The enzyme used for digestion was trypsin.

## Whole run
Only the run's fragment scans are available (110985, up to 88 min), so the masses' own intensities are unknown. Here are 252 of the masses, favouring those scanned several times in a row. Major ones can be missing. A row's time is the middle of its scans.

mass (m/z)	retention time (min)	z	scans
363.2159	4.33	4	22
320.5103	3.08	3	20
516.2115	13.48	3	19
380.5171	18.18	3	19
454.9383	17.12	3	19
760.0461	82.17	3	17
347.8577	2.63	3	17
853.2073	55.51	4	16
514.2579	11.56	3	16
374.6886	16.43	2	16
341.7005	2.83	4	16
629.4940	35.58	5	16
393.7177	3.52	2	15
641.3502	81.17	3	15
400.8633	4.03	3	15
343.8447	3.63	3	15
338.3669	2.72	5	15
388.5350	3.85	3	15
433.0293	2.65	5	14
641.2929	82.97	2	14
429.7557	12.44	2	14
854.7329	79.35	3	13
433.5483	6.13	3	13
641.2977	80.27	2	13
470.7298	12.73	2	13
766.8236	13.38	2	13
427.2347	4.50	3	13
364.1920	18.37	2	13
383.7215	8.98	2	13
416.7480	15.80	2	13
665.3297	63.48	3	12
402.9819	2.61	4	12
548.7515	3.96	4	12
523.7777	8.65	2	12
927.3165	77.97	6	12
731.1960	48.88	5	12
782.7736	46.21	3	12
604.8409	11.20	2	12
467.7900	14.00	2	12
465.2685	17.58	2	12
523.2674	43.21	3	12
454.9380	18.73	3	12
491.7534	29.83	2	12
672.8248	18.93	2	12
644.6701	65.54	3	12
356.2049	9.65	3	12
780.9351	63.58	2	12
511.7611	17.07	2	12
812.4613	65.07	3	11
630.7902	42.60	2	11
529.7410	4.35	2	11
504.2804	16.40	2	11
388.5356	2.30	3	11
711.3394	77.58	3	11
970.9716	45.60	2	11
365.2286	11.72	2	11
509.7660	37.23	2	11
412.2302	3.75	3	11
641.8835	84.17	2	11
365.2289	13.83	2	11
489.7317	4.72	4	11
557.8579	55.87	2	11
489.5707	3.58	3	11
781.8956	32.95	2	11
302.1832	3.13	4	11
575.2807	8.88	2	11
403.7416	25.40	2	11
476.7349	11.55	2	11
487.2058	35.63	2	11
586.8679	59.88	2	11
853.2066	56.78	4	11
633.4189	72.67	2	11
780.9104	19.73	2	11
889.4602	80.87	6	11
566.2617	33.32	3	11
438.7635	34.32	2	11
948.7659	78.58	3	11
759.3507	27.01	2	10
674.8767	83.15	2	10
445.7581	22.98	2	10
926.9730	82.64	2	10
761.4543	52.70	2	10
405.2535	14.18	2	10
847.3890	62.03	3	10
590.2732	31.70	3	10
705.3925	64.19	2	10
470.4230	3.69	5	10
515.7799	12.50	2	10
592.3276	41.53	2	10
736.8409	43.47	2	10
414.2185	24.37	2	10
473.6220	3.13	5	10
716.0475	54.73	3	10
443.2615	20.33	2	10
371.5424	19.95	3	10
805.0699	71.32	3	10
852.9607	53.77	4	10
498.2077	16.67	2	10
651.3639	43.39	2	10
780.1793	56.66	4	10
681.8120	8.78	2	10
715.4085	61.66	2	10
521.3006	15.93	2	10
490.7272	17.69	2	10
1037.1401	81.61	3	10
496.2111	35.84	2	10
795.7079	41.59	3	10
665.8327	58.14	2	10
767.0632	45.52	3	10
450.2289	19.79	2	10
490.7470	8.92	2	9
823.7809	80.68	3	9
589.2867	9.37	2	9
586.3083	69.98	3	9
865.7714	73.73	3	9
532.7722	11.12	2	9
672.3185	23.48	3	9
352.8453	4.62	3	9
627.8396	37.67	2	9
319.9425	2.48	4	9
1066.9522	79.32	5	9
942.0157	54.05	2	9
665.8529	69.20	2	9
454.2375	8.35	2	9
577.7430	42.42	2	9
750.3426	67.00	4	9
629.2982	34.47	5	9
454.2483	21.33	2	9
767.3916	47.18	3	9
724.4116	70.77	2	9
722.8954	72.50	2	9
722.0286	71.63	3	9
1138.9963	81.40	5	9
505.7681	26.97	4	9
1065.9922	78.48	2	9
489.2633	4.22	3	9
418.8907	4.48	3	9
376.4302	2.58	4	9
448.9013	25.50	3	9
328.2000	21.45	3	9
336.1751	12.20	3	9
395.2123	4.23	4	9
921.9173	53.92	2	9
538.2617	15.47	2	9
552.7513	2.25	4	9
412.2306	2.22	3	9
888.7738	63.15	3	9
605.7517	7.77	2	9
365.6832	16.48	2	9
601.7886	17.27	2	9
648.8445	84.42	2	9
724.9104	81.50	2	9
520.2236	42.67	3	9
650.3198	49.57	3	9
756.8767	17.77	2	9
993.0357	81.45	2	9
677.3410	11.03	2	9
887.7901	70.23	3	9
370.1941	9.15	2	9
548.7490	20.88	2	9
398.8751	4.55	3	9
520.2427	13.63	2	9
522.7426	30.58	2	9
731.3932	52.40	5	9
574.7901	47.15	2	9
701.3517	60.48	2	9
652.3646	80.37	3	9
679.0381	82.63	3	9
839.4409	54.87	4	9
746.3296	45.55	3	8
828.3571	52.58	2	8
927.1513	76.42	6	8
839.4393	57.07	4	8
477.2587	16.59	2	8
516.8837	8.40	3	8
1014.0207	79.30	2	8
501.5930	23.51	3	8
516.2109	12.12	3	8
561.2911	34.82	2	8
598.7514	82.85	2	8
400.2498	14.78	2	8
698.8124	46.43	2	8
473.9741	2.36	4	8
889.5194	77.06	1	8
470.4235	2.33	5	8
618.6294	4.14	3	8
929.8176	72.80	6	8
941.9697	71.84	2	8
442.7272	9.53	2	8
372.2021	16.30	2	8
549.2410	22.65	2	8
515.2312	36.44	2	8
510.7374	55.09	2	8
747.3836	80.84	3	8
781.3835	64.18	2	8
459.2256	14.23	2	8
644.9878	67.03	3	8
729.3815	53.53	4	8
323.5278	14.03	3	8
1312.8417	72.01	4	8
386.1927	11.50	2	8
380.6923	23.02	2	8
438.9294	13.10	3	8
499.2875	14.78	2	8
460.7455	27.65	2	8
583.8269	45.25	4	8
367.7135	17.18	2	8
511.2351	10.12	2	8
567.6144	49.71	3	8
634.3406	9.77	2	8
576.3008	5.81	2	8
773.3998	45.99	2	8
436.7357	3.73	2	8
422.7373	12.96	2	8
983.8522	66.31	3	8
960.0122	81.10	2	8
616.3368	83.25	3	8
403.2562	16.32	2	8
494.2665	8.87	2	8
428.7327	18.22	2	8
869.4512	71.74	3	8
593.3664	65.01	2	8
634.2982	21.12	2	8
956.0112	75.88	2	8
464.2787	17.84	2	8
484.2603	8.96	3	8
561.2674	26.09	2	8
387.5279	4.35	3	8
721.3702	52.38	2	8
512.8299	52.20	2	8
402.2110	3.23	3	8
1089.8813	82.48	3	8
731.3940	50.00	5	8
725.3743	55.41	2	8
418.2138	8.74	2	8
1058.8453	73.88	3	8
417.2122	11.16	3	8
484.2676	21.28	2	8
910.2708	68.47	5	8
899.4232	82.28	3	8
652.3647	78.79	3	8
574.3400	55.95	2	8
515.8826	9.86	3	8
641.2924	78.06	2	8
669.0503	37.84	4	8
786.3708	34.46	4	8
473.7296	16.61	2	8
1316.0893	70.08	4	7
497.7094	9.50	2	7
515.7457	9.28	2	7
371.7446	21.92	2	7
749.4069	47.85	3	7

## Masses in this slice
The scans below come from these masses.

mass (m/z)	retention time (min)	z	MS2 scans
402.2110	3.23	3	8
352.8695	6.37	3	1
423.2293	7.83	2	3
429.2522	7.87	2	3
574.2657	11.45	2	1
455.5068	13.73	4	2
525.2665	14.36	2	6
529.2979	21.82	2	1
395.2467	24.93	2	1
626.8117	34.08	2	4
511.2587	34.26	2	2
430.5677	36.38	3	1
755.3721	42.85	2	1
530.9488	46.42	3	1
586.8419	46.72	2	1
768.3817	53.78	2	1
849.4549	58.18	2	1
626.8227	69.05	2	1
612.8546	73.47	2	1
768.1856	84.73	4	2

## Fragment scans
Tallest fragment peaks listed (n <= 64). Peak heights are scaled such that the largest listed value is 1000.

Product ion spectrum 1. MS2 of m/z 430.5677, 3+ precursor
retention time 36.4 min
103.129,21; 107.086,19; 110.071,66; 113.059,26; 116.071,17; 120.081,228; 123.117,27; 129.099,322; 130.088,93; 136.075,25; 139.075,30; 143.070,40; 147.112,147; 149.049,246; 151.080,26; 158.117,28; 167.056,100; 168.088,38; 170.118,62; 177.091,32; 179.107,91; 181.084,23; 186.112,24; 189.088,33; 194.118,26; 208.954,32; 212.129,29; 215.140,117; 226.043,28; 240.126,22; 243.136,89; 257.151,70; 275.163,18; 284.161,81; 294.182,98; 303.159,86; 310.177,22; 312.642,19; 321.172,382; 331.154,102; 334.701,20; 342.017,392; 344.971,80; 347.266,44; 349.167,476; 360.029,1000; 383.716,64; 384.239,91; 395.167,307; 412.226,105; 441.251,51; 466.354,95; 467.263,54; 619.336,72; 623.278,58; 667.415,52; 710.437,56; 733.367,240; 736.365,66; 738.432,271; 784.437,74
Proposed peptide: LENHEIIFFK
How sure: 99%
Ions assigned:
103.129,21 (unknown); 107.086,19 (unknown); 110.071,66 (immonium H); 113.059,26 (unknown); 116.071,17 (unknown); 120.081,228 (immonium F); 123.117,27 (unknown); 129.099,322 (unknown); 130.088,93 (y1-NH3); 136.075,25 (unknown); 139.075,30 (unknown); 143.070,40 (unknown); 147.112,147 (y1); 149.049,246 (unknown); 151.080,26 (unknown); 158.117,28 (unknown); 167.056,100 (unknown); 168.088,38 (unknown); 170.118,62 (unknown); 177.091,32 (unknown); 179.107,91 (unknown); 181.084,23 (unknown); 186.112,24 (unknown); 189.088,33 (unknown); 194.118,26 (unknown); 208.954,32 (unknown); 212.129,29 (unknown); 215.140,117 (a2); 226.043,28 (unknown); 240.126,22 (unknown); 243.136,89 (b2); 257.151,70 (unknown); 275.163,18 (unknown); 284.161,81 (unknown); 294.182,98 (y2); 303.159,86 (unknown); 310.177,22 (unknown); 312.642,19 (unknown); 321.172,382 (unknown); 331.154,102 (unknown); 334.701,20 (unknown); 342.017,392 (unknown); 344.971,80 (unknown); 347.266,44 (unknown); 349.167,476 (unknown); 360.029,1000 (unknown); 383.716,64 (unknown); 384.239,91 (unknown); 395.167,307 (unknown); 412.226,105 (unknown); 441.251,51 (y3); 466.354,95 (unknown); 467.263,54 (y7++); 619.336,72 (unknown); 623.278,58 (b5); 667.415,52 (y5); 710.437,56 (unknown); 733.367,240 (unknown); 736.365,66 (b6); 738.432,271 (unknown); 784.437,74 (unknown)

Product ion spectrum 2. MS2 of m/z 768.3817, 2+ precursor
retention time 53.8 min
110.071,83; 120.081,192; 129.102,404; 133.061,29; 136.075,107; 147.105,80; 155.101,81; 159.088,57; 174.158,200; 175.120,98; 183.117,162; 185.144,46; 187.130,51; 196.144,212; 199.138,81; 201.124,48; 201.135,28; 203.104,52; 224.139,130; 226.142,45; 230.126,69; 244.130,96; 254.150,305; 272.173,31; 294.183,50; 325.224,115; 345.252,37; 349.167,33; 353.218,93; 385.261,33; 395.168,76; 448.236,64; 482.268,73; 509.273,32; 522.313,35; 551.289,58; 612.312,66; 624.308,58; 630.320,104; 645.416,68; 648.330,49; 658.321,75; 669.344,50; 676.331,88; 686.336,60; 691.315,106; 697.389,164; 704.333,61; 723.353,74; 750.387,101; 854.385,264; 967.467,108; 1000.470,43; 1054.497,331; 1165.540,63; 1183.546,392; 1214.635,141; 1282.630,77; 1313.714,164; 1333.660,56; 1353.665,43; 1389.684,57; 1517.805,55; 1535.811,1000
Proposed peptide: [+26.0157]-VGAVESLYQDMAAR
How sure: 80%
Ions assigned:
110.071,83 (unknown); 120.081,192 (unknown); 129.102,404 (unknown); 133.061,29 (unknown); 136.075,107 (immonium Y); 147.105,80 (unknown); 155.101,81 (unknown); 159.088,57 (unknown); 174.158,200 (unknown); 175.120,98 (y1); 183.117,162 (unknown); 185.144,46 (unknown); 187.130,51 (unknown); 196.144,212 (unknown); 199.138,81 (unknown); 201.124,48 (unknown); 201.135,28 (unknown); 203.104,52 (unknown); 224.139,130 (unknown); 226.142,45 (unknown); 230.126,69 (unknown); 244.130,96 (unknown); 254.150,305 (b3); 272.173,31 (unknown); 294.183,50 (unknown); 325.224,115 (a4); 345.252,37 (unknown); 349.167,33 (unknown); 353.218,93 (b4); 385.261,33 (unknown); 395.168,76 (unknown); 448.236,64 (y4); 482.268,73 (b5); 509.273,32 (unknown); 522.313,35 (unknown); 551.289,58 (b6-H2O); 612.312,66 (unknown); 624.308,58 (unknown); 630.320,104 (unknown); 645.416,68 (unknown); 648.330,49 (unknown); 658.321,75 (unknown); 669.344,50 (unknown); 676.331,88 (unknown); 686.336,60 (unknown); 691.315,106 (y6); 697.389,164 (unknown); 704.333,61 (unknown); 723.353,74 (unknown); 750.387,101 (unknown); 854.385,264 (y7); 967.467,108 (y8); 1000.470,43 (unknown); 1054.497,331 (y9); 1165.540,63 (y10-H2O); 1183.546,392 (y10); 1214.635,141 (unknown); 1282.630,77 (y11); 1313.714,164 (unknown); 1333.660,56 (unknown); 1353.665,43 (y12); 1389.684,57 (unknown); 1517.805,55 (unknown); 1535.811,1000 (unknown)

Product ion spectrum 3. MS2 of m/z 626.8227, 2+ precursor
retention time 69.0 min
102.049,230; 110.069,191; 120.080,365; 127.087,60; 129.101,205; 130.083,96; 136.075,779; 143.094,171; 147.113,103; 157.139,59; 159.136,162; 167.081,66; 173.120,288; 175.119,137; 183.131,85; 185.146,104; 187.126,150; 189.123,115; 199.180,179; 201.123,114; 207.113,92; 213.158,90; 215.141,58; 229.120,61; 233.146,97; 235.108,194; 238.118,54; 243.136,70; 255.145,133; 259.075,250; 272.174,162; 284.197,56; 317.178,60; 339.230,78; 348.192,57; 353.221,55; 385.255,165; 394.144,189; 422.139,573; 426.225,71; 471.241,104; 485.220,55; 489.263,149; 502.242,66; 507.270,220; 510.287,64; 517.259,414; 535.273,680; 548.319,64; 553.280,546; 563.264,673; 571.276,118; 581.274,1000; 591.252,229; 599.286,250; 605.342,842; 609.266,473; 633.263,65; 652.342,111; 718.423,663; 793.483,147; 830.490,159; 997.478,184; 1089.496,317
Proposed peptide: [-17.0265]-QM[+15.9949]YLLGYLPR
How sure: 99%
Ions assigned:
102.049,230 (unknown); 110.069,191 (unknown); 120.080,365 (unknown); 127.087,60 (unknown); 129.101,205 (unknown); 130.083,96 (unknown); 136.075,779 (immonium Y); 143.094,171 (unknown); 147.113,103 (unknown); 157.139,59 (unknown); 159.136,162 (unknown); 167.081,66 (unknown); 173.120,288 (unknown); 175.119,137 (y1); 183.131,85 (unknown); 185.146,104 (unknown); 187.126,150 (unknown); 189.123,115 (unknown); 199.180,179 (unknown); 201.123,114 (unknown); 207.113,92 (unknown); 213.158,90 (unknown); 215.141,58 (unknown); 229.120,61 (unknown); 233.146,97 (unknown); 235.108,194 (unknown); 238.118,54 (unknown); 243.136,70 (unknown); 255.145,133 (y2-NH3); 259.075,250 (b2); 272.174,162 (y2); 284.197,56 (internal LLG); 317.178,60 (unknown); 339.230,78 (unknown); 348.192,57 (unknown); 353.221,55 (unknown); 385.255,165 (y3); 394.144,189 (a3); 422.139,573 (b3); 426.225,71 (unknown); 471.241,104 (unknown); 485.220,55 (unknown); 489.263,149 (unknown); 502.242,66 (unknown); 507.270,220 (unknown); 510.287,64 (unknown); 517.259,414 (unknown); 535.273,680 (unknown); 548.319,64 (y4); 553.280,546 (unknown); 563.264,673 (unknown); 571.276,118 (unknown); 581.274,1000 (unknown); 591.252,229 (unknown); 599.286,250 (unknown); 605.342,842 (y5); 609.266,473 (unknown); 633.263,65 (unknown); 652.342,111 (unknown); 718.423,663 (y6); 793.483,147 (unknown); 830.490,159 (unknown); 997.478,184 (unknown); 1089.496,317 (unknown)

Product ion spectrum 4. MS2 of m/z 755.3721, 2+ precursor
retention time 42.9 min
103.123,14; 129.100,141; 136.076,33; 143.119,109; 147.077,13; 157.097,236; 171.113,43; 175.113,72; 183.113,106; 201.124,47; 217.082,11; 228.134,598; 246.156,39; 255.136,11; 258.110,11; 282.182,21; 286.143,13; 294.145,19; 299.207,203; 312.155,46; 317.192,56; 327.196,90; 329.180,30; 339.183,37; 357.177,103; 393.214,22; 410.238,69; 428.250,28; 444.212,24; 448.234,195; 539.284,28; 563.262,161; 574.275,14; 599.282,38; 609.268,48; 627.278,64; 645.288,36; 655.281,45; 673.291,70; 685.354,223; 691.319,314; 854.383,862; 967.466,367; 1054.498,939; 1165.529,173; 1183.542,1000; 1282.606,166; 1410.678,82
Proposed peptide: VGAVESLYQDMAAR
How sure: 99%
Ions assigned:
103.123,14 (unknown); 129.100,141 (a2); 136.076,33 (immonium Y); 143.119,109 (internal AV-CO); 147.077,13 (unknown); 157.097,236 (b2); 171.113,43 (internal AV); 175.113,72 (unknown); 183.113,106 (internal SL-H2O); 201.124,47 (internal SL); 217.082,11 (internal ES); 228.134,598 (b3); 246.156,39 (y2); 255.136,11 (unknown); 258.110,11 (unknown); 282.182,21 (unknown); 286.143,13 (unknown); 294.145,19 (unknown); 299.207,203 (unknown); 312.155,46 (unknown); 317.192,56 (y3); 327.196,90 (unknown); 329.180,30 (unknown); 339.183,37 (unknown); 357.177,103 (internal GAVE); 393.214,22 (unknown); 410.238,69 (unknown); 428.250,28 (unknown); 444.212,24 (unknown); 448.234,195 (y4); 539.284,28 (unknown); 563.262,161 (y5); 574.275,14 (unknown); 599.282,38 (unknown); 609.268,48 (unknown); 627.278,64 (unknown); 645.288,36 (unknown); 655.281,45 (unknown); 673.291,70 (unknown); 685.354,223 (unknown); 691.319,314 (y6); 854.383,862 (y7); 967.466,367 (y8); 1054.498,939 (y9); 1165.529,173 (y10-H2O); 1183.542,1000 (y10); 1282.606,166 (y11); 1410.678,82 (y13)

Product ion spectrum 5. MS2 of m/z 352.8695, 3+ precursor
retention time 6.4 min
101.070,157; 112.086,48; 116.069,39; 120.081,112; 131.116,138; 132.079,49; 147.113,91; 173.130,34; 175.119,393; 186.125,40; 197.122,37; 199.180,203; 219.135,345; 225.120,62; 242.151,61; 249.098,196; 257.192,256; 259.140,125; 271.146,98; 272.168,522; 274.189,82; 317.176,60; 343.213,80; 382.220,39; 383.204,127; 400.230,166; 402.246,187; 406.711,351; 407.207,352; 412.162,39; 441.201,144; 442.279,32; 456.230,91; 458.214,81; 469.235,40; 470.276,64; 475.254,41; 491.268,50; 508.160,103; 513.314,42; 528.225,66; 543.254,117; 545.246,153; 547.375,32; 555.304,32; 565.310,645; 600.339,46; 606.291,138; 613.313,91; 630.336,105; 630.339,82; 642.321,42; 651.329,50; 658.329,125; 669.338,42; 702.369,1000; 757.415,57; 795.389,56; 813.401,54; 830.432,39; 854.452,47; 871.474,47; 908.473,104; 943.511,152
Proposed peptide: LLQHYQVR
How sure: 99%
Ions assigned:
101.070,157 (immonium Q); 112.086,48 (immonium R-NH3); 116.069,39 (unknown); 120.081,112 (unknown); 131.116,138 (unknown); 132.079,49 (unknown); 147.113,91 (unknown); 173.130,34 (unknown); 175.119,393 (y1); 186.125,40 (unknown); 197.122,37 (unknown); 199.180,203 (a2); 219.135,345 (unknown); 225.120,62 (unknown); 242.151,61 (unknown); 249.098,196 (unknown); 257.192,256 (unknown); 259.140,125 (unknown); 271.146,98 (unknown); 272.168,522 (unknown); 274.189,82 (y2); 317.176,60 (unknown); 343.213,80 (unknown); 382.220,39 (unknown); 383.204,127 (b6-H2O++); 400.230,166 (unknown); 402.246,187 (y3); 406.711,351 (unknown); 407.207,352 (y6-NH3++); 412.162,39 (unknown); 441.201,144 (unknown); 442.279,32 (unknown); 456.230,91 (unknown); 458.214,81 (unknown); 469.235,40 (unknown); 470.276,64 (unknown); 475.254,41 (unknown); 491.268,50 (unknown); 508.160,103 (unknown); 513.314,42 (unknown); 528.225,66 (unknown); 543.254,117 (unknown); 545.246,153 (unknown); 547.375,32 (unknown); 555.304,32 (unknown); 565.310,645 (y4); 600.339,46 (unknown); 606.291,138 (unknown); 613.313,91 (unknown); 630.336,105 (unknown); 630.339,82 (unknown); 642.321,42 (unknown); 651.329,50 (unknown); 658.329,125 (unknown); 669.338,42 (unknown); 702.369,1000 (y5); 757.415,57 (unknown); 795.389,56 (unknown); 813.401,54 (y6-NH3); 830.432,39 (y6); 854.452,47 (unknown); 871.474,47 (unknown); 908.473,104 (unknown); 943.511,152 (y7)
Probable co-eluting peptide: WRDSLQPR (3+, m/z 353.19): 400.230 y3; 458.214 b3; 513.314 y4; 545.246 b4; 658.329 b5; 871.474 y7

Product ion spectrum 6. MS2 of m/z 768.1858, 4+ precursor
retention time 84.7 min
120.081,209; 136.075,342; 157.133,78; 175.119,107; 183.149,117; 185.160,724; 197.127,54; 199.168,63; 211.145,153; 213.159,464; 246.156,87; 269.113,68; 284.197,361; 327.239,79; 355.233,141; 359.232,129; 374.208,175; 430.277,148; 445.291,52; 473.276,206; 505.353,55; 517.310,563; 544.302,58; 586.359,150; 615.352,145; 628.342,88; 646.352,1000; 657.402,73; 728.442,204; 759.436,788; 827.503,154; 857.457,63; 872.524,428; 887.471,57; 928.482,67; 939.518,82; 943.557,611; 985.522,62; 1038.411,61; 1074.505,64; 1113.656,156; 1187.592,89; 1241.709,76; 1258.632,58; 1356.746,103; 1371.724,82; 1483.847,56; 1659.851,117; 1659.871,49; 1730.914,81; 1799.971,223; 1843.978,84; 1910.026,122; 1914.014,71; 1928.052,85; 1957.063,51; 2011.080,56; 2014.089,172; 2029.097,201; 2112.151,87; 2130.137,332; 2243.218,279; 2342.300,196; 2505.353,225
Proposed peptide: LVAAPLYVITTQSLDKDQGIALLESAIAR
How sure: 99%
Ions assigned:
120.081,209 (unknown); 136.075,342 (immonium Y); 157.133,78 (unknown); 175.119,107 (y1); 183.149,117 (internal PL-CO); 185.160,724 (unknown); 197.127,54 (unknown); 199.168,63 (unknown); 211.145,153 (internal PL); 213.159,464 (b2); 246.156,87 (y2); 269.113,68 (unknown); 284.197,361 (b3); 327.239,79 (a4); 355.233,141 (b4); 359.232,129 (unknown); 374.208,175 (internal PLY); 430.277,148 (y4); 445.291,52 (unknown); 473.276,206 (internal PLYV); 505.353,55 (unknown); 517.310,563 (y5); 544.302,58 (unknown); 586.359,150 (internal PLYVI); 615.352,145 (unknown); 628.342,88 (y6-H2O); 646.352,1000 (y6); 657.402,73 (unknown); 728.442,204 (b7); 759.436,788 (y7); 827.503,154 (b8); 857.457,63 (unknown); 872.524,428 (y8); 887.471,57 (unknown); 928.482,67 (unknown); 939.518,82 (unknown); 943.557,611 (y9); 985.522,62 (unknown); 1038.411,61 (unknown); 1074.505,64 (unknown); 1113.656,156 (y11); 1187.592,89 (unknown); 1241.709,76 (y12); 1258.632,58 (unknown); 1356.746,103 (y13); 1371.724,82 (unknown); 1483.847,56 (unknown); 1659.851,117 (unknown); 1659.871,49 (unknown); 1730.914,81 (unknown); 1799.971,223 (y17); 1843.978,84 (unknown); 1910.026,122 (y18-H2O); 1914.014,71 (unknown); 1928.052,85 (y18); 1957.063,51 (b18); 2011.080,56 (y19-H2O); 2014.089,172 (b19); 2029.097,201 (y19); 2112.151,87 (unknown); 2130.137,332 (y20); 2243.218,279 (y21); 2342.300,196 (y22); 2505.353,225 (y23)

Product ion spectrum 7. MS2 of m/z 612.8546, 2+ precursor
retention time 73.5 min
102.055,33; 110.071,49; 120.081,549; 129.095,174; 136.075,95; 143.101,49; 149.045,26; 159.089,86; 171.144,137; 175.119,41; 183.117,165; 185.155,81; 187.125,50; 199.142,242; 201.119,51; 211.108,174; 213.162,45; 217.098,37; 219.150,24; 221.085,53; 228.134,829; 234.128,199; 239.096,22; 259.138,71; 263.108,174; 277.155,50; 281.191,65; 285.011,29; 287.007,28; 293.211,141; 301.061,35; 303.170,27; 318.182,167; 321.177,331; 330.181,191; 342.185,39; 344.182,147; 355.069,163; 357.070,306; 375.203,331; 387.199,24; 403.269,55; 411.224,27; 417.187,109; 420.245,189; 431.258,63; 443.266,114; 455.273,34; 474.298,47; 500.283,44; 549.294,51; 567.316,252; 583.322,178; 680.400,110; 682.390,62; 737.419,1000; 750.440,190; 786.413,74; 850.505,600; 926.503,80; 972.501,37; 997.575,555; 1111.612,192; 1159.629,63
Proposed peptide: INFLGLFVSSK
How sure: 99%
Ions assigned:
102.055,33 (unknown); 110.071,49 (unknown); 120.081,549 (immonium F); 129.095,174 (unknown); 136.075,95 (unknown); 143.101,49 (unknown); 149.045,26 (unknown); 159.089,86 (unknown); 171.144,137 (unknown); 175.119,41 (unknown); 183.117,165 (unknown); 185.155,81 (unknown); 187.125,50 (unknown); 199.142,242 (unknown); 201.119,51 (unknown); 211.108,174 (b2-NH3); 213.162,45 (unknown); 217.098,37 (unknown); 219.150,24 (unknown); 221.085,53 (unknown); 228.134,829 (b2); 234.128,199 (unknown); 239.096,22 (unknown); 259.138,71 (unknown); 263.108,174 (unknown); 277.155,50 (unknown); 281.191,65 (unknown); 285.011,29 (unknown); 287.007,28 (unknown); 293.211,141 (unknown); 301.061,35 (unknown); 303.170,27 (y3-H2O); 318.182,167 (internal FLG); 321.177,331 (y3); 330.181,191 (unknown); 342.185,39 (unknown); 344.182,147 (unknown); 355.069,163 (unknown); 357.070,306 (unknown); 375.203,331 (b3); 387.199,24 (unknown); 403.269,55 (unknown); 411.224,27 (unknown); 417.187,109 (unknown); 420.245,189 (y4); 431.258,63 (unknown); 443.266,114 (unknown); 455.273,34 (unknown); 474.298,47 (unknown); 500.283,44 (unknown); 549.294,51 (unknown); 567.316,252 (y5); 583.322,178 (unknown); 680.400,110 (y6); 682.390,62 (unknown); 737.419,1000 (y7); 750.440,190 (unknown); 786.413,74 (unknown); 850.505,600 (y8); 926.503,80 (unknown); 972.501,37 (unknown); 997.575,555 (y9); 1111.612,192 (y10); 1159.629,63 (unknown)

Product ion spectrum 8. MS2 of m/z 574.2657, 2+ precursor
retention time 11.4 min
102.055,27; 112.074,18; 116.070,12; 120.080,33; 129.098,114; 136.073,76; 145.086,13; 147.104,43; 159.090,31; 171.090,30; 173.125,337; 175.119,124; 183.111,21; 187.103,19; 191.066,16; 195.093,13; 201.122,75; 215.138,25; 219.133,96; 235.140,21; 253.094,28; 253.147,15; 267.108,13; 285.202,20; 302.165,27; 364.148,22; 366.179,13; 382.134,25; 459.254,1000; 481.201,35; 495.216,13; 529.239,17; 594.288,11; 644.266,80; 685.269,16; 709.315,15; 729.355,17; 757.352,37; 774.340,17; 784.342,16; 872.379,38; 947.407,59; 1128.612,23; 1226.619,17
Proposed peptide: TVYVEHDIDG
How sure: 85%
Ions assigned:
102.055,27 (immonium E); 112.074,18 (unknown); 116.070,12 (unknown); 120.080,33 (unknown); 129.098,114 (unknown); 136.073,76 (immonium Y); 145.086,13 (unknown); 147.104,43 (unknown); 159.090,31 (unknown); 171.090,30 (unknown); 173.125,337 (a2); 175.119,124 (unknown); 183.111,21 (b2-H2O); 187.103,19 (unknown); 191.066,16 (y2); 195.093,13 (unknown); 201.122,75 (b2); 215.138,25 (unknown); 219.133,96 (unknown); 235.140,21 (unknown); 253.094,28 (unknown); 253.147,15 (unknown); 267.108,13 (unknown); 285.202,20 (unknown); 302.165,27 (unknown); 364.148,22 (unknown); 366.179,13 (unknown); 382.134,25 (internal EHD); 459.254,1000 (unknown); 481.201,35 (internal VEHD); 495.216,13 (internal EHDI); 529.239,17 (internal YVEH); 594.288,11 (unknown); 644.266,80 (unknown); 685.269,16 (y6); 709.315,15 (unknown); 729.355,17 (b6); 757.352,37 (unknown); 774.340,17 (unknown); 784.342,16 (y7); 872.379,38 (unknown); 947.407,59 (y8); 1128.612,23 (unknown); 1226.619,17 (unknown)

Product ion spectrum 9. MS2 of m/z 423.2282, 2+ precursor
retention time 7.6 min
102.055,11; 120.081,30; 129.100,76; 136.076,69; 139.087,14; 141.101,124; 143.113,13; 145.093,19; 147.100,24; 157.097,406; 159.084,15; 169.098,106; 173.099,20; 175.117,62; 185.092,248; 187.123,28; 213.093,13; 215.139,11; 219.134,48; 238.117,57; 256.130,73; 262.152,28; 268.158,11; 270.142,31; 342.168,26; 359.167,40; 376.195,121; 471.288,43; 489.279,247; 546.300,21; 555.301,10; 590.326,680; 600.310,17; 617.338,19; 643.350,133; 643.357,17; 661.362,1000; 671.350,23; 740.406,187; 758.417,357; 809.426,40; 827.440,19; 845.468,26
Proposed peptide: SPAQLSSR
How sure: 95%
Ions assigned:
102.055,11 (unknown); 120.081,30 (unknown); 129.100,76 (unknown); 136.076,69 (unknown); 139.087,14 (unknown); 141.101,124 (internal PA-CO); 143.113,13 (unknown); 145.093,19 (unknown); 147.100,24 (unknown); 157.097,406 (a2); 159.084,15 (unknown); 169.098,106 (internal PA); 173.099,20 (unknown); 175.117,62 (y1); 185.092,248 (b2); 187.123,28 (unknown); 213.093,13 (unknown); 215.139,11 (unknown); 219.134,48 (unknown); 238.117,57 (b3-H2O); 256.130,73 (b3); 262.152,28 (y2); 268.158,11 (unknown); 270.142,31 (unknown); 342.168,26 (unknown); 359.167,40 (unknown); 376.195,121 (unknown); 471.288,43 (unknown); 489.279,247 (unknown); 546.300,21 (unknown); 555.301,10 (unknown); 590.326,680 (y5); 600.310,17 (unknown); 617.338,19 (unknown); 643.350,133 (y6-H2O); 643.357,17 (unknown); 661.362,1000 (y6); 671.350,23 (unknown); 740.406,187 (y7-H2O); 758.417,357 (y7); 809.426,40 (unknown); 827.440,19 (unknown); 845.468,26 (unknown)

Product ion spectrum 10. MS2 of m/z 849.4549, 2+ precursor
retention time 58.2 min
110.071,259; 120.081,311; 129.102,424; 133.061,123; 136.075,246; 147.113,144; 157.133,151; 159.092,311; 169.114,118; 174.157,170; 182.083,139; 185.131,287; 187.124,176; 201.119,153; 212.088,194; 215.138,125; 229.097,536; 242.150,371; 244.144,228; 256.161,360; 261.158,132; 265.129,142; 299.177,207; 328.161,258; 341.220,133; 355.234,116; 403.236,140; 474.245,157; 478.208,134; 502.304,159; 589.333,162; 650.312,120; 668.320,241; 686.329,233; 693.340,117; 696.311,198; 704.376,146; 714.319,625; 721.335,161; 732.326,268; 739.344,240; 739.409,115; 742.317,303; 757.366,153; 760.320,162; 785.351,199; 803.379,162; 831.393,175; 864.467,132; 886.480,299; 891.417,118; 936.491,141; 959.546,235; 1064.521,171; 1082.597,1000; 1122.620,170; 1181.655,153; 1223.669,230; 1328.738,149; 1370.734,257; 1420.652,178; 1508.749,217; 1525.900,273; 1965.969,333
Proposed peptide: NNVFTYGSLLSQLNK
How sure: 90%
Ions assigned:
110.071,259 (unknown); 120.081,311 (immonium F); 129.102,424 (y1-H2O); 133.061,123 (unknown); 136.075,246 (immonium Y); 147.113,144 (y1); 157.133,151 (unknown); 159.092,311 (unknown); 169.114,118 (unknown); 174.157,170 (unknown); 182.083,139 (unknown); 185.131,287 (unknown); 187.124,176 (unknown); 201.119,153 (unknown); 212.088,194 (unknown); 215.138,125 (unknown); 229.097,536 (b2); 242.150,371 (unknown); 244.144,228 (unknown); 256.161,360 (unknown); 261.158,132 (y2); 265.129,142 (unknown); 299.177,207 (unknown); 328.161,258 (b3); 341.220,133 (unknown); 355.234,116 (unknown); 403.236,140 (unknown); 474.245,157 (unknown); 478.208,134 (unknown); 502.304,159 (y4); 589.333,162 (y5); 650.312,120 (unknown); 668.320,241 (unknown); 686.329,233 (unknown); 693.340,117 (unknown); 696.311,198 (unknown); 704.376,146 (unknown); 714.319,625 (unknown); 721.335,161 (b6-H2O); 732.326,268 (unknown); 739.344,240 (b6); 739.409,115 (unknown); 742.317,303 (unknown); 757.366,153 (unknown); 760.320,162 (unknown); 785.351,199 (unknown); 803.379,162 (unknown); 831.393,175 (unknown); 864.467,132 (unknown); 886.480,299 (unknown); 891.417,118 (unknown); 936.491,141 (unknown); 959.546,235 (y9); 1064.521,171 (unknown); 1082.597,1000 (unknown); 1122.620,170 (y10); 1181.655,153 (unknown); 1223.669,230 (y11); 1328.738,149 (unknown); 1370.734,257 (y12); 1420.652,178 (unknown); 1508.749,217 (unknown); 1525.900,273 (unknown); 1965.969,333 (unknown)

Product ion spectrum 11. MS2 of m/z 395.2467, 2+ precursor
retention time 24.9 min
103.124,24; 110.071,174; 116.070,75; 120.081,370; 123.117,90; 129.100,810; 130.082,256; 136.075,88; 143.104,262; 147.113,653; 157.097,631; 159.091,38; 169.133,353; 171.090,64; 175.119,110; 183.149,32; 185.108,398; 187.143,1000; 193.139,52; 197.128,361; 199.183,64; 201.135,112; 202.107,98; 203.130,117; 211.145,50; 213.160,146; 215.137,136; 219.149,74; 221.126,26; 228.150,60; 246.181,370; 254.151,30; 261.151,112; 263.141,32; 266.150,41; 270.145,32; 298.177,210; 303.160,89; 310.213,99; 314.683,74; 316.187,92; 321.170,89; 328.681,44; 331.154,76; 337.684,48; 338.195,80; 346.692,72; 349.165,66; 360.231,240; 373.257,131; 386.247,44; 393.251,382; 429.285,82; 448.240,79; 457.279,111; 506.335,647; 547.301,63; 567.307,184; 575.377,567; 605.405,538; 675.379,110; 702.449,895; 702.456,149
Proposed peptide: SPVIFVK
How sure: 95%
Ions assigned:
103.124,24 (unknown); 110.071,174 (unknown); 116.070,75 (unknown); 120.081,370 (immonium F); 123.117,90 (unknown); 129.100,810 (unknown); 130.082,256 (unknown); 136.075,88 (unknown); 143.104,262 (unknown); 147.113,653 (y1); 157.097,631 (a2); 159.091,38 (unknown); 169.133,353 (unknown); 171.090,64 (unknown); 175.119,110 (unknown); 183.149,32 (unknown); 185.108,398 (unknown); 187.143,1000 (unknown); 193.139,52 (unknown); 197.128,361 (unknown); 199.183,64 (unknown); 201.135,112 (unknown); 202.107,98 (unknown); 203.130,117 (unknown); 211.145,50 (unknown); 213.160,146 (unknown); 215.137,136 (unknown); 219.149,74 (unknown); 221.126,26 (unknown); 228.150,60 (unknown); 246.181,370 (y2); 254.151,30 (unknown); 261.151,112 (unknown); 263.141,32 (unknown); 266.150,41 (b3-H2O); 270.145,32 (unknown); 298.177,210 (unknown); 303.160,89 (unknown); 310.213,99 (internal PVI); 314.683,74 (unknown); 316.187,92 (unknown); 321.170,89 (unknown); 328.681,44 (unknown); 331.154,76 (unknown); 337.684,48 (unknown); 338.195,80 (unknown); 346.692,72 (unknown); 349.165,66 (unknown); 360.231,240 (internal VIF); 373.257,131 (unknown); 386.247,44 (parent-H2O++); 393.251,382 (y3); 429.285,82 (unknown); 448.240,79 (unknown); 457.279,111 (internal PVIF); 506.335,647 (y4); 547.301,63 (unknown); 567.307,184 (unknown); 575.377,567 (unknown); 605.405,538 (y5); 675.379,110 (unknown); 702.449,895 (unknown); 702.456,149 (y6)

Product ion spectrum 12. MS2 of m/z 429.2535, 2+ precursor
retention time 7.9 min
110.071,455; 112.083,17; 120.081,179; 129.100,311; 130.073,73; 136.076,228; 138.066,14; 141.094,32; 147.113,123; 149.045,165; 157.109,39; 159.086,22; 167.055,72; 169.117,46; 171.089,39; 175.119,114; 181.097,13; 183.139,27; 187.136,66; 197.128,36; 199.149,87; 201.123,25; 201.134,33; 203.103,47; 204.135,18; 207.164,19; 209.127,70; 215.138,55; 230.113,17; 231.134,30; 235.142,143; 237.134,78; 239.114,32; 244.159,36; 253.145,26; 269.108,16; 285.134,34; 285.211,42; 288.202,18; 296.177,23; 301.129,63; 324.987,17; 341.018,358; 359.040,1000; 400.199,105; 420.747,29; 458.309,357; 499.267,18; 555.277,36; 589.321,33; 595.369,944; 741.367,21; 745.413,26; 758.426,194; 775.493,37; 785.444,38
Proposed peptide: VYHVALR
How sure: 98%
Ions assigned:
110.071,455 (immonium H); 112.083,17 (unknown); 120.081,179 (unknown); 129.100,311 (unknown); 130.073,73 (unknown); 136.076,228 (immonium Y); 138.066,14 (unknown); 141.094,32 (unknown); 147.113,123 (unknown); 149.045,165 (unknown); 157.109,39 (y1-H2O); 159.086,22 (unknown); 167.055,72 (unknown); 169.117,46 (unknown); 171.089,39 (unknown); 175.119,114 (y1); 181.097,13 (unknown); 183.139,27 (unknown); 187.136,66 (unknown); 197.128,36 (unknown); 199.149,87 (unknown); 201.123,25 (unknown); 201.134,33 (unknown); 203.103,47 (unknown); 204.135,18 (unknown); 207.164,19 (unknown); 209.127,70 (unknown); 215.138,55 (unknown); 230.113,17 (unknown); 231.134,30 (unknown); 235.142,143 (a2); 237.134,78 (internal HV); 239.114,32 (unknown); 244.159,36 (unknown); 253.145,26 (unknown); 269.108,16 (unknown); 285.134,34 (unknown); 285.211,42 (unknown); 288.202,18 (y2); 296.177,23 (unknown); 301.129,63 (internal YH); 324.987,17 (unknown); 341.018,358 (unknown); 359.040,1000 (unknown); 400.199,105 (b3); 420.747,29 (unknown); 458.309,357 (y4); 499.267,18 (b4); 555.277,36 (unknown); 589.321,33 (unknown); 595.369,944 (y5); 741.367,21 (unknown); 745.413,26 (unknown); 758.426,194 (y6); 775.493,37 (unknown); 785.444,38 (unknown)

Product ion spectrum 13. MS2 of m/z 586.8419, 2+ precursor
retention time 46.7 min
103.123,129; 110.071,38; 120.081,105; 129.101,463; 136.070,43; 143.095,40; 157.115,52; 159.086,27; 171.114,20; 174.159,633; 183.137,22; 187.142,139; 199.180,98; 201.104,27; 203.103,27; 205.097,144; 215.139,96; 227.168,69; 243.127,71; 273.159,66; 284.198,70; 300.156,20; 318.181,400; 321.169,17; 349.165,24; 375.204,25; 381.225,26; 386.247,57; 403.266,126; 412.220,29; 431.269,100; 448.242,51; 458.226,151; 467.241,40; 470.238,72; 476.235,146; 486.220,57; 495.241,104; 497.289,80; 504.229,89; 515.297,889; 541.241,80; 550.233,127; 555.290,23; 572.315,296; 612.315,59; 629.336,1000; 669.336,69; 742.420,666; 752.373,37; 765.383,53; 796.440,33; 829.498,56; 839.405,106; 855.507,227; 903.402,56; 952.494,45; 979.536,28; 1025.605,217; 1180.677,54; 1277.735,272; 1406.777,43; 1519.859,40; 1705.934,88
Proposed peptide: FGLLIGPGGSVR
How sure: 98%
Ions assigned:
103.123,129 (unknown); 110.071,38 (unknown); 120.081,105 (immonium F); 129.101,463 (unknown); 136.070,43 (unknown); 143.095,40 (unknown); 157.115,52 (unknown); 159.086,27 (unknown); 171.114,20 (unknown); 174.159,633 (unknown); 183.137,22 (unknown); 187.142,139 (unknown); 199.180,98 (unknown); 201.104,27 (unknown); 203.103,27 (unknown); 205.097,144 (b2); 215.139,96 (unknown); 227.168,69 (unknown); 243.127,71 (unknown); 273.159,66 (unknown); 284.198,70 (internal GLL); 300.156,20 (unknown); 318.181,400 (b3); 321.169,17 (unknown); 349.165,24 (unknown); 375.204,25 (unknown); 381.225,26 (unknown); 386.247,57 (unknown); 403.266,126 (unknown); 412.220,29 (unknown); 431.269,100 (b4); 448.242,51 (unknown); 458.226,151 (unknown); 467.241,40 (unknown); 470.238,72 (unknown); 476.235,146 (unknown); 486.220,57 (unknown); 495.241,104 (unknown); 497.289,80 (unknown); 504.229,89 (unknown); 515.297,889 (unknown); 541.241,80 (unknown); 550.233,127 (unknown); 555.290,23 (y6-NH3); 572.315,296 (y6); 612.315,59 (y7-NH3); 629.336,1000 (y7); 669.336,69 (unknown); 742.420,666 (y8); 752.373,37 (unknown); 765.383,53 (unknown); 796.440,33 (unknown); 829.498,56 (unknown); 839.405,106 (unknown); 855.507,227 (y9); 903.402,56 (unknown); 952.494,45 (unknown); 979.536,28 (unknown); 1025.605,217 (y11); 1180.677,54 (unknown); 1277.735,272 (unknown); 1406.777,43 (unknown); 1519.859,40 (unknown); 1705.934,88 (unknown)
Probable co-eluting peptide: TLLEAIDAIEPPTRPTDKPLR (4+, m/z 587.33): 215.139 b2; 1180.677 y10; 1277.735 y11; 1406.777 y12; 1519.859 y13; 1705.934 y15

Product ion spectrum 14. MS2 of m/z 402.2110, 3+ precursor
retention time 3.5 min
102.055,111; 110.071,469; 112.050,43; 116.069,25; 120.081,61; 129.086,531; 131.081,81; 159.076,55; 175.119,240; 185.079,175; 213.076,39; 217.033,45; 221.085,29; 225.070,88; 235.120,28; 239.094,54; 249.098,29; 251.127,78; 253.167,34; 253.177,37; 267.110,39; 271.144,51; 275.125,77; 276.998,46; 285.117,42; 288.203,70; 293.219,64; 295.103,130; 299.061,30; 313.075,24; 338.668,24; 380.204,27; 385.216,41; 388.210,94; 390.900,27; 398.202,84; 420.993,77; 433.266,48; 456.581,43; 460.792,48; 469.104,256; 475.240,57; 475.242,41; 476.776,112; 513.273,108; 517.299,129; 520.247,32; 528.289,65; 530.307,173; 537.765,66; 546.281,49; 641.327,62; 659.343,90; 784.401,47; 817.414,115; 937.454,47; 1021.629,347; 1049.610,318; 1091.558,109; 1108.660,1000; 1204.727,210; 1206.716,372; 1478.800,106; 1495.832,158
Proposed peptide: IHHSAEQNIR
How sure: 99%
Ions assigned:
102.055,111 (immonium E); 110.071,469 (immonium H); 112.050,43 (unknown); 116.069,25 (unknown); 120.081,61 (unknown); 129.086,531 (unknown); 131.081,81 (unknown); 159.076,55 (unknown); 175.119,240 (y1); 185.079,175 (unknown); 213.076,39 (unknown); 217.033,45 (unknown); 221.085,29 (unknown); 225.070,88 (unknown); 235.120,28 (unknown); 239.094,54 (unknown); 249.098,29 (unknown); 251.127,78 (unknown); 253.167,34 (unknown); 253.177,37 (unknown); 267.110,39 (unknown); 271.144,51 (unknown); 275.125,77 (unknown); 276.998,46 (unknown); 285.117,42 (unknown); 288.203,70 (y2); 293.219,64 (unknown); 295.103,130 (unknown); 299.061,30 (unknown); 313.075,24 (unknown); 338.668,24 (unknown); 380.204,27 (unknown); 385.216,41 (y3-NH3); 388.210,94 (b3); 390.900,27 (unknown); 398.202,84 (unknown); 420.993,77 (unknown); 433.266,48 (unknown); 456.581,43 (unknown); 460.792,48 (unknown); 469.104,256 (unknown); 475.240,57 (unknown); 475.242,41 (b4); 476.776,112 (unknown); 513.273,108 (y4-NH3); 517.299,129 (unknown); 520.247,32 (unknown); 528.289,65 (unknown); 530.307,173 (y4); 537.765,66 (y9-NH3++); 546.281,49 (b5); 641.327,62 (y5-H2O); 659.343,90 (y5); 784.401,47 (unknown); 817.414,115 (y7); 937.454,47 (y8-NH3); 1021.629,347 (unknown); 1049.610,318 (unknown); 1091.558,109 (unknown); 1108.660,1000 (unknown); 1204.727,210 (unknown); 1206.716,372 (unknown); 1478.800,106 (unknown); 1495.832,158 (unknown)

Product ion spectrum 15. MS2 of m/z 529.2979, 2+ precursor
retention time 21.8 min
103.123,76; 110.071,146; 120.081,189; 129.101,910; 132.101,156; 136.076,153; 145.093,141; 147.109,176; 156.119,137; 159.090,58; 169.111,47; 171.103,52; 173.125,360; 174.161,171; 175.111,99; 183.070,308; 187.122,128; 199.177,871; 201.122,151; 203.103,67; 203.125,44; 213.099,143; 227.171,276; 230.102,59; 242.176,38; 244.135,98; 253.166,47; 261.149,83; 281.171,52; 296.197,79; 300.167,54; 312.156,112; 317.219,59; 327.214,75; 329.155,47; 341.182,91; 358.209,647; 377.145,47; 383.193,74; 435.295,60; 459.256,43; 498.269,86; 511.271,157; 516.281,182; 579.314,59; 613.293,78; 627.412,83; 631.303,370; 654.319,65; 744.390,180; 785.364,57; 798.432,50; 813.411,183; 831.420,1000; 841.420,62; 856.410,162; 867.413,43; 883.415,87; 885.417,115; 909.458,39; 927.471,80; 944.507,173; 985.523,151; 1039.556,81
Proposed peptide: LLSLDGTPNK
How sure: 99%
Ions assigned:
103.123,76 (unknown); 110.071,146 (unknown); 120.081,189 (unknown); 129.101,910 (y1-H2O); 132.101,156 (unknown); 136.076,153 (unknown); 145.093,141 (unknown); 147.109,176 (unknown); 156.119,137 (unknown); 159.090,58 (unknown); 169.111,47 (unknown); 171.103,52 (unknown); 173.125,360 (unknown); 174.161,171 (unknown); 175.111,99 (unknown); 183.070,308 (unknown); 187.122,128 (unknown); 199.177,871 (unknown); 201.122,151 (internal LS); 203.103,67 (unknown); 203.125,44 (unknown); 213.099,143 (unknown); 227.171,276 (unknown); 230.102,59 (unknown); 242.176,38 (unknown); 244.135,98 (unknown); 253.166,47 (unknown); 261.149,83 (unknown); 281.171,52 (unknown); 296.197,79 (b3-H2O); 300.167,54 (unknown); 312.156,112 (unknown); 317.219,59 (unknown); 327.214,75 (unknown); 329.155,47 (unknown); 341.182,91 (y3-NH3); 358.209,647 (y3); 377.145,47 (unknown); 383.193,74 (unknown); 435.295,60 (unknown); 459.256,43 (y4); 498.269,86 (y5-H2O); 511.271,157 (unknown); 516.281,182 (y5); 579.314,59 (unknown); 613.293,78 (y6-H2O); 627.412,83 (unknown); 631.303,370 (y6); 654.319,65 (unknown); 744.390,180 (y7); 785.364,57 (unknown); 798.432,50 (unknown); 813.411,183 (y8-H2O); 831.420,1000 (y8); 841.420,62 (unknown); 856.410,162 (unknown); 867.413,43 (unknown); 883.415,87 (unknown); 885.417,115 (unknown); 909.458,39 (unknown); 927.471,80 (y9-NH3); 944.507,173 (y9); 985.523,151 (unknown); 1039.556,81 (unknown)

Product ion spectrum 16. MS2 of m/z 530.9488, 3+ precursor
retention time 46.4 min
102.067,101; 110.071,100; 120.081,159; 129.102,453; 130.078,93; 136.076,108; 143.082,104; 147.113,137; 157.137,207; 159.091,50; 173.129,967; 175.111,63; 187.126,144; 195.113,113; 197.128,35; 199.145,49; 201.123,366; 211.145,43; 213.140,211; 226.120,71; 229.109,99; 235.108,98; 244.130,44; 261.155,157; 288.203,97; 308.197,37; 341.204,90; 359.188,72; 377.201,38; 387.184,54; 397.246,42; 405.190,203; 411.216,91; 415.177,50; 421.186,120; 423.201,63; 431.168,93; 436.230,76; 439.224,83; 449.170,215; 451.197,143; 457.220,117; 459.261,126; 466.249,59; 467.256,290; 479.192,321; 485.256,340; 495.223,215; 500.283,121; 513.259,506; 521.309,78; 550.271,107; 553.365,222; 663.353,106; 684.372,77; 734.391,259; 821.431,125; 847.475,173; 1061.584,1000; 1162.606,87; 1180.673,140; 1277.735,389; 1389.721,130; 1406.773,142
Proposed peptide: SIDLNNLHYFINK
How sure: 95%
Ions assigned:
102.067,101 (unknown); 110.071,100 (immonium H); 120.081,159 (immonium F); 129.102,453 (y1-H2O); 130.078,93 (unknown); 136.076,108 (immonium Y); 143.082,104 (unknown); 147.113,137 (y1); 157.137,207 (unknown); 159.091,50 (unknown); 173.129,967 (a2); 175.111,63 (unknown); 187.126,144 (unknown); 195.113,113 (unknown); 197.128,35 (unknown); 199.145,49 (unknown); 201.123,366 (b2); 211.145,43 (unknown); 213.140,211 (unknown); 226.120,71 (unknown); 229.109,99 (unknown); 235.108,98 (unknown); 244.130,44 (y2-NH3); 261.155,157 (y2); 288.203,97 (unknown); 308.197,37 (unknown); 341.204,90 (unknown); 359.188,72 (unknown); 377.201,38 (unknown); 387.184,54 (unknown); 397.246,42 (unknown); 405.190,203 (unknown); 411.216,91 (y6++); 415.177,50 (unknown); 421.186,120 (unknown); 423.201,63 (unknown); 431.168,93 (unknown); 436.230,76 (unknown); 439.224,83 (unknown); 449.170,215 (unknown); 451.197,143 (unknown); 457.220,117 (unknown); 459.261,126 (unknown); 466.249,59 (unknown); 467.256,290 (unknown); 479.192,321 (unknown); 485.256,340 (unknown); 495.223,215 (unknown); 500.283,121 (unknown); 513.259,506 (unknown); 521.309,78 (y4); 550.271,107 (unknown); 553.365,222 (unknown); 663.353,106 (unknown); 684.372,77 (y5); 734.391,259 (unknown); 821.431,125 (y6); 847.475,173 (unknown); 1061.584,1000 (unknown); 1162.606,87 (y9); 1180.673,140 (unknown); 1277.735,389 (unknown); 1389.721,130 (unknown); 1406.773,142 (unknown)

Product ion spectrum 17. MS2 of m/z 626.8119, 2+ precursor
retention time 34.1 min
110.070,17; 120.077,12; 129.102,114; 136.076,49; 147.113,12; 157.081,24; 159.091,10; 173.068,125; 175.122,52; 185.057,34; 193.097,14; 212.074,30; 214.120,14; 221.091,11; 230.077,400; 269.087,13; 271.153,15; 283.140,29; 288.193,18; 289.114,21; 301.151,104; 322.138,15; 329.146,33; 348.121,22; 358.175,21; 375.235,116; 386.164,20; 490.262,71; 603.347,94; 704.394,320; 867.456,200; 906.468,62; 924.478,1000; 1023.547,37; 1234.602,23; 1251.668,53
Proposed peptide: DGGVGYTIDSLR
How sure: 99%
Ions assigned:
110.070,17 (unknown); 120.077,12 (unknown); 129.102,114 (unknown); 136.076,49 (immonium Y); 147.113,12 (unknown); 157.081,24 (unknown); 159.091,10 (unknown); 173.068,125 (unknown); 175.122,52 (unknown); 185.057,34 (unknown); 193.097,14 (internal GY-CO); 212.074,30 (unknown); 214.120,14 (internal GGV); 221.091,11 (internal GY); 230.077,400 (b3); 269.087,13 (unknown); 271.153,15 (unknown); 283.140,29 (unknown); 288.193,18 (unknown); 289.114,21 (unknown); 301.151,104 (a4); 322.138,15 (internal GYT); 329.146,33 (b4); 348.121,22 (unknown); 358.175,21 (unknown); 375.235,116 (y3); 386.164,20 (b5); 490.262,71 (y4); 603.347,94 (y5); 704.394,320 (y6); 867.456,200 (y7); 906.468,62 (y8-H2O); 924.478,1000 (y8); 1023.547,37 (y9); 1234.602,23 (unknown); 1251.668,53 (unknown)

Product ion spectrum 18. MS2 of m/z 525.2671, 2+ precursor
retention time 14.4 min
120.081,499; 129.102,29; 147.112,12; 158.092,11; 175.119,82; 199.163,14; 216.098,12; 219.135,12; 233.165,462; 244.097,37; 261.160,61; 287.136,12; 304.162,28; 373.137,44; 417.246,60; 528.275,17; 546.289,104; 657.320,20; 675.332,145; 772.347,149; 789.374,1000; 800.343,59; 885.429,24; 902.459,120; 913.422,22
Proposed peptide: FINEEIER
How sure: 99%
Ions assigned:
120.081,499 (immonium F); 129.102,29 (unknown); 147.112,12 (unknown); 158.092,11 (y1-NH3); 175.119,82 (y1); 199.163,14 (unknown); 216.098,12 (unknown); 219.135,12 (unknown); 233.165,462 (a2); 244.097,37 (unknown); 261.160,61 (b2); 287.136,12 (y2-NH3); 304.162,28 (y2); 373.137,44 (internal NEE); 417.246,60 (y3); 528.275,17 (y4-H2O); 546.289,104 (y4); 657.320,20 (y5-H2O); 675.332,145 (y5); 772.347,149 (y6-NH3); 789.374,1000 (y6); 800.343,59 (unknown); 885.429,24 (y7-NH3); 902.459,120 (y7); 913.422,22 (unknown)

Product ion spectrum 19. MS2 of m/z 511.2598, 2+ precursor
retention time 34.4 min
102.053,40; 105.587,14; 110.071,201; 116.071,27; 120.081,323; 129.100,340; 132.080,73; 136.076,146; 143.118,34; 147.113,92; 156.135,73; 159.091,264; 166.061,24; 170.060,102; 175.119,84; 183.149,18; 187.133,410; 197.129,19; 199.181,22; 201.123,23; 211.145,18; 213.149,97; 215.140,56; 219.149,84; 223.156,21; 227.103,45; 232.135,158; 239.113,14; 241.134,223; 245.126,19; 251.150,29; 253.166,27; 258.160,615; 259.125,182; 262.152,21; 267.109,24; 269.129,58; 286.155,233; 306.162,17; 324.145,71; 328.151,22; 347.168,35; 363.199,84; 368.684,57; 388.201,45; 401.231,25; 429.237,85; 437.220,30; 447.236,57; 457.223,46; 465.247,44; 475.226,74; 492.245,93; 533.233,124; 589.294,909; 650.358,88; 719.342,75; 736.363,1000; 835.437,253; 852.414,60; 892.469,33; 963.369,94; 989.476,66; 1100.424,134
Proposed peptide: WVFPETSR
How sure: 99%
Ions assigned:
102.053,40 (unknown); 105.587,14 (unknown); 110.071,201 (unknown); 116.071,27 (unknown); 120.081,323 (immonium F); 129.100,340 (unknown); 132.080,73 (unknown); 136.076,146 (unknown); 143.118,34 (unknown); 147.113,92 (unknown); 156.135,73 (unknown); 159.091,264 (immonium W); 166.061,24 (unknown); 170.060,102 (unknown); 175.119,84 (y1); 183.149,18 (unknown); 187.133,410 (unknown); 197.129,19 (unknown); 199.181,22 (unknown); 201.123,23 (unknown); 211.145,18 (unknown); 213.149,97 (unknown); 215.140,56 (unknown); 219.149,84 (unknown); 223.156,21 (unknown); 227.103,45 (internal PE); 232.135,158 (unknown); 239.113,14 (unknown); 241.134,223 (unknown); 245.126,19 (y2-NH3); 251.150,29 (unknown); 253.166,27 (unknown); 258.160,615 (a2); 259.125,182 (unknown); 262.152,21 (y2); 267.109,24 (unknown); 269.129,58 (unknown); 286.155,233 (b2); 306.162,17 (unknown); 324.145,71 (unknown); 328.151,22 (internal PET); 347.168,35 (unknown); 363.199,84 (y3); 368.684,57 (y6++); 388.201,45 (unknown); 401.231,25 (unknown); 429.237,85 (unknown); 437.220,30 (unknown); 447.236,57 (unknown); 457.223,46 (unknown); 465.247,44 (unknown); 475.226,74 (unknown); 492.245,93 (y4); 533.233,124 (unknown); 589.294,909 (y5); 650.358,88 (unknown); 719.342,75 (y6-NH3); 736.363,1000 (y6); 835.437,253 (y7); 852.414,60 (unknown); 892.469,33 (unknown); 963.369,94 (unknown); 989.476,66 (unknown); 1100.424,134 (unknown)

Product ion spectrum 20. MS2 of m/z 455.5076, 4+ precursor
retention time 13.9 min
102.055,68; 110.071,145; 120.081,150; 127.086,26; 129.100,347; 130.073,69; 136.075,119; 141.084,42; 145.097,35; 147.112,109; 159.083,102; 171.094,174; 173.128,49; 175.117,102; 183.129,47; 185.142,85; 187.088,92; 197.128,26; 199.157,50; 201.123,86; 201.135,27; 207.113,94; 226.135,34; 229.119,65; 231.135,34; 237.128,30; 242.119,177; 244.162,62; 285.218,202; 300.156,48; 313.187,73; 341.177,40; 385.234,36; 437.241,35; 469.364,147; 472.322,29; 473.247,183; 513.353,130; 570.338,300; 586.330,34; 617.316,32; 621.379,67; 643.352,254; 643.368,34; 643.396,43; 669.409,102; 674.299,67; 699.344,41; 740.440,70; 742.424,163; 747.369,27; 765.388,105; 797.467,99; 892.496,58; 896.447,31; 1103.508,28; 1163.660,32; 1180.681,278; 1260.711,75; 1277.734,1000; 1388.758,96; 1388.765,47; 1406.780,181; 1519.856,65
Proposed peptide: IDAIEPPTRPTDKPLR
How sure: 90%
Ions assigned:
102.055,68 (immonium E); 110.071,145 (unknown); 120.081,150 (unknown); 127.086,26 (unknown); 129.100,347 (unknown); 130.073,69 (unknown); 136.075,119 (unknown); 141.084,42 (unknown); 145.097,35 (unknown); 147.112,109 (unknown); 159.083,102 (unknown); 171.094,174 (unknown); 173.128,49 (unknown); 175.117,102 (y1); 183.129,47 (unknown); 185.142,85 (unknown); 187.088,92 (unknown); 197.128,26 (unknown); 199.157,50 (unknown); 201.123,86 (a2); 201.135,27 (unknown); 207.113,94 (unknown); 226.135,34 (unknown); 229.119,65 (b2); 231.135,34 (unknown); 237.128,30 (unknown); 242.119,177 (unknown); 244.162,62 (unknown); 285.218,202 (unknown); 300.156,48 (b3); 313.187,73 (unknown); 341.177,40 (unknown); 385.234,36 (unknown); 437.241,35 (internal IEPP); 469.364,147 (unknown); 472.322,29 (unknown); 473.247,183 (unknown); 513.353,130 (y4); 570.338,300 (unknown); 586.330,34 (unknown); 617.316,32 (unknown); 621.379,67 (unknown); 643.352,254 (unknown); 643.368,34 (unknown); 643.396,43 (unknown); 669.409,102 (unknown); 674.299,67 (unknown); 699.344,41 (unknown); 740.440,70 (unknown); 742.424,163 (unknown); 747.369,27 (unknown); 765.388,105 (unknown); 797.467,99 (unknown); 892.496,58 (unknown); 896.447,31 (unknown); 1103.508,28 (unknown); 1163.660,32 (y10-NH3); 1180.681,278 (y10); 1260.711,75 (y11-NH3); 1277.734,1000 (y11); 1388.758,96 (unknown); 1388.765,47 (y12-H2O); 1406.780,181 (y12); 1519.856,65 (y13)

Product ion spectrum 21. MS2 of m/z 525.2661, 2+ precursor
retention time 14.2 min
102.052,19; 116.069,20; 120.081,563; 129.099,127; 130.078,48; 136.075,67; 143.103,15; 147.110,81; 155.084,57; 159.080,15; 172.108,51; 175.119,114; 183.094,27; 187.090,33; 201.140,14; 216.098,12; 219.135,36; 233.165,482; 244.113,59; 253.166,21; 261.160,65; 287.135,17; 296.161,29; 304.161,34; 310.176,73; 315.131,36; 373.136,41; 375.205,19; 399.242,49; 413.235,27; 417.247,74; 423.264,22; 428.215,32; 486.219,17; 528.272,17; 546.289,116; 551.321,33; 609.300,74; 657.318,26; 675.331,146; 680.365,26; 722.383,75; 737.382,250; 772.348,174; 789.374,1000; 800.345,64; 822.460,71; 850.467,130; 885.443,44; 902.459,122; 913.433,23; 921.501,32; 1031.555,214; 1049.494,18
Same precursor as scan 18 and at about the same time. The peaks in common include scan 18's b2, y1, y2, y3, y4, y5, y6 and y7.
Proposed peptide: FINEEIER
How sure: 99%
Ions assigned:
102.052,19 (unknown); 116.069,20 (unknown); 120.081,563 (immonium F); 129.099,127 (unknown); 130.078,48 (unknown); 136.075,67 (unknown); 143.103,15 (unknown); 147.110,81 (unknown); 155.084,57 (unknown); 159.080,15 (unknown); 172.108,51 (unknown); 175.119,114 (y1); 183.094,27 (unknown); 187.090,33 (unknown); 201.140,14 (unknown); 216.098,12 (unknown); 219.135,36 (unknown); 233.165,482 (a2); 244.113,59 (unknown); 253.166,21 (unknown); 261.160,65 (b2); 287.135,17 (y2-NH3); 296.161,29 (unknown); 304.161,34 (y2); 310.176,73 (unknown); 315.131,36 (unknown); 373.136,41 (internal NEE); 375.205,19 (b3); 399.242,49 (unknown); 413.235,27 (unknown); 417.247,74 (y3); 423.264,22 (unknown); 428.215,32 (unknown); 486.219,17 (internal INEE); 528.272,17 (y4-H2O); 546.289,116 (y4); 551.321,33 (unknown); 609.300,74 (unknown); 657.318,26 (y5-H2O); 675.331,146 (y5); 680.365,26 (unknown); 722.383,75 (unknown); 737.382,250 (unknown); 772.348,174 (y6-NH3); 789.374,1000 (y6); 800.345,64 (unknown); 822.460,71 (unknown); 850.467,130 (unknown); 885.443,44 (unknown); 902.459,122 (y7); 913.433,23 (unknown); 921.501,32 (unknown); 1031.555,214 (unknown); 1049.494,18 (unknown)

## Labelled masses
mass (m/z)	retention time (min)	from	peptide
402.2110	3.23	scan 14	IHHSAEQNIR
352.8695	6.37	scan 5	LLQHYQVR
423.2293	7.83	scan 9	SPAQLSSR
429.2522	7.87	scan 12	VYHVALR
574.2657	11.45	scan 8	TVYVEHDIDG
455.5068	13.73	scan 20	IDAIEPPTRPTDKPLR
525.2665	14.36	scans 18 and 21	FINEEIER
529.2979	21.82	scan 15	LLSLDGTPNK
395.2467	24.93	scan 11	SPVIFVK
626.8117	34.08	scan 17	DGGVGYTIDSLR
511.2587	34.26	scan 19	WVFPETSR
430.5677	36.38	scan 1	LENHEIIFFK
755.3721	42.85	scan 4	VGAVESLYQDMAAR
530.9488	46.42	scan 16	SIDLNNLHYFINK
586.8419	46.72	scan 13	FGLLIGPGGSVR
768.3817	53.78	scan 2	[+26.0157]-VGAVESLYQDMAAR (uncertain)
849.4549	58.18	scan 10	NNVFTYGSLLSQLNK
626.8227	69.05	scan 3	[-17.0265]-QM[+15.9949]YLLGYLPR
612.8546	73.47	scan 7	INFLGLFVSSK
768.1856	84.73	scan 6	LVAAPLYVITTQSLDKDQGIALLESAIAR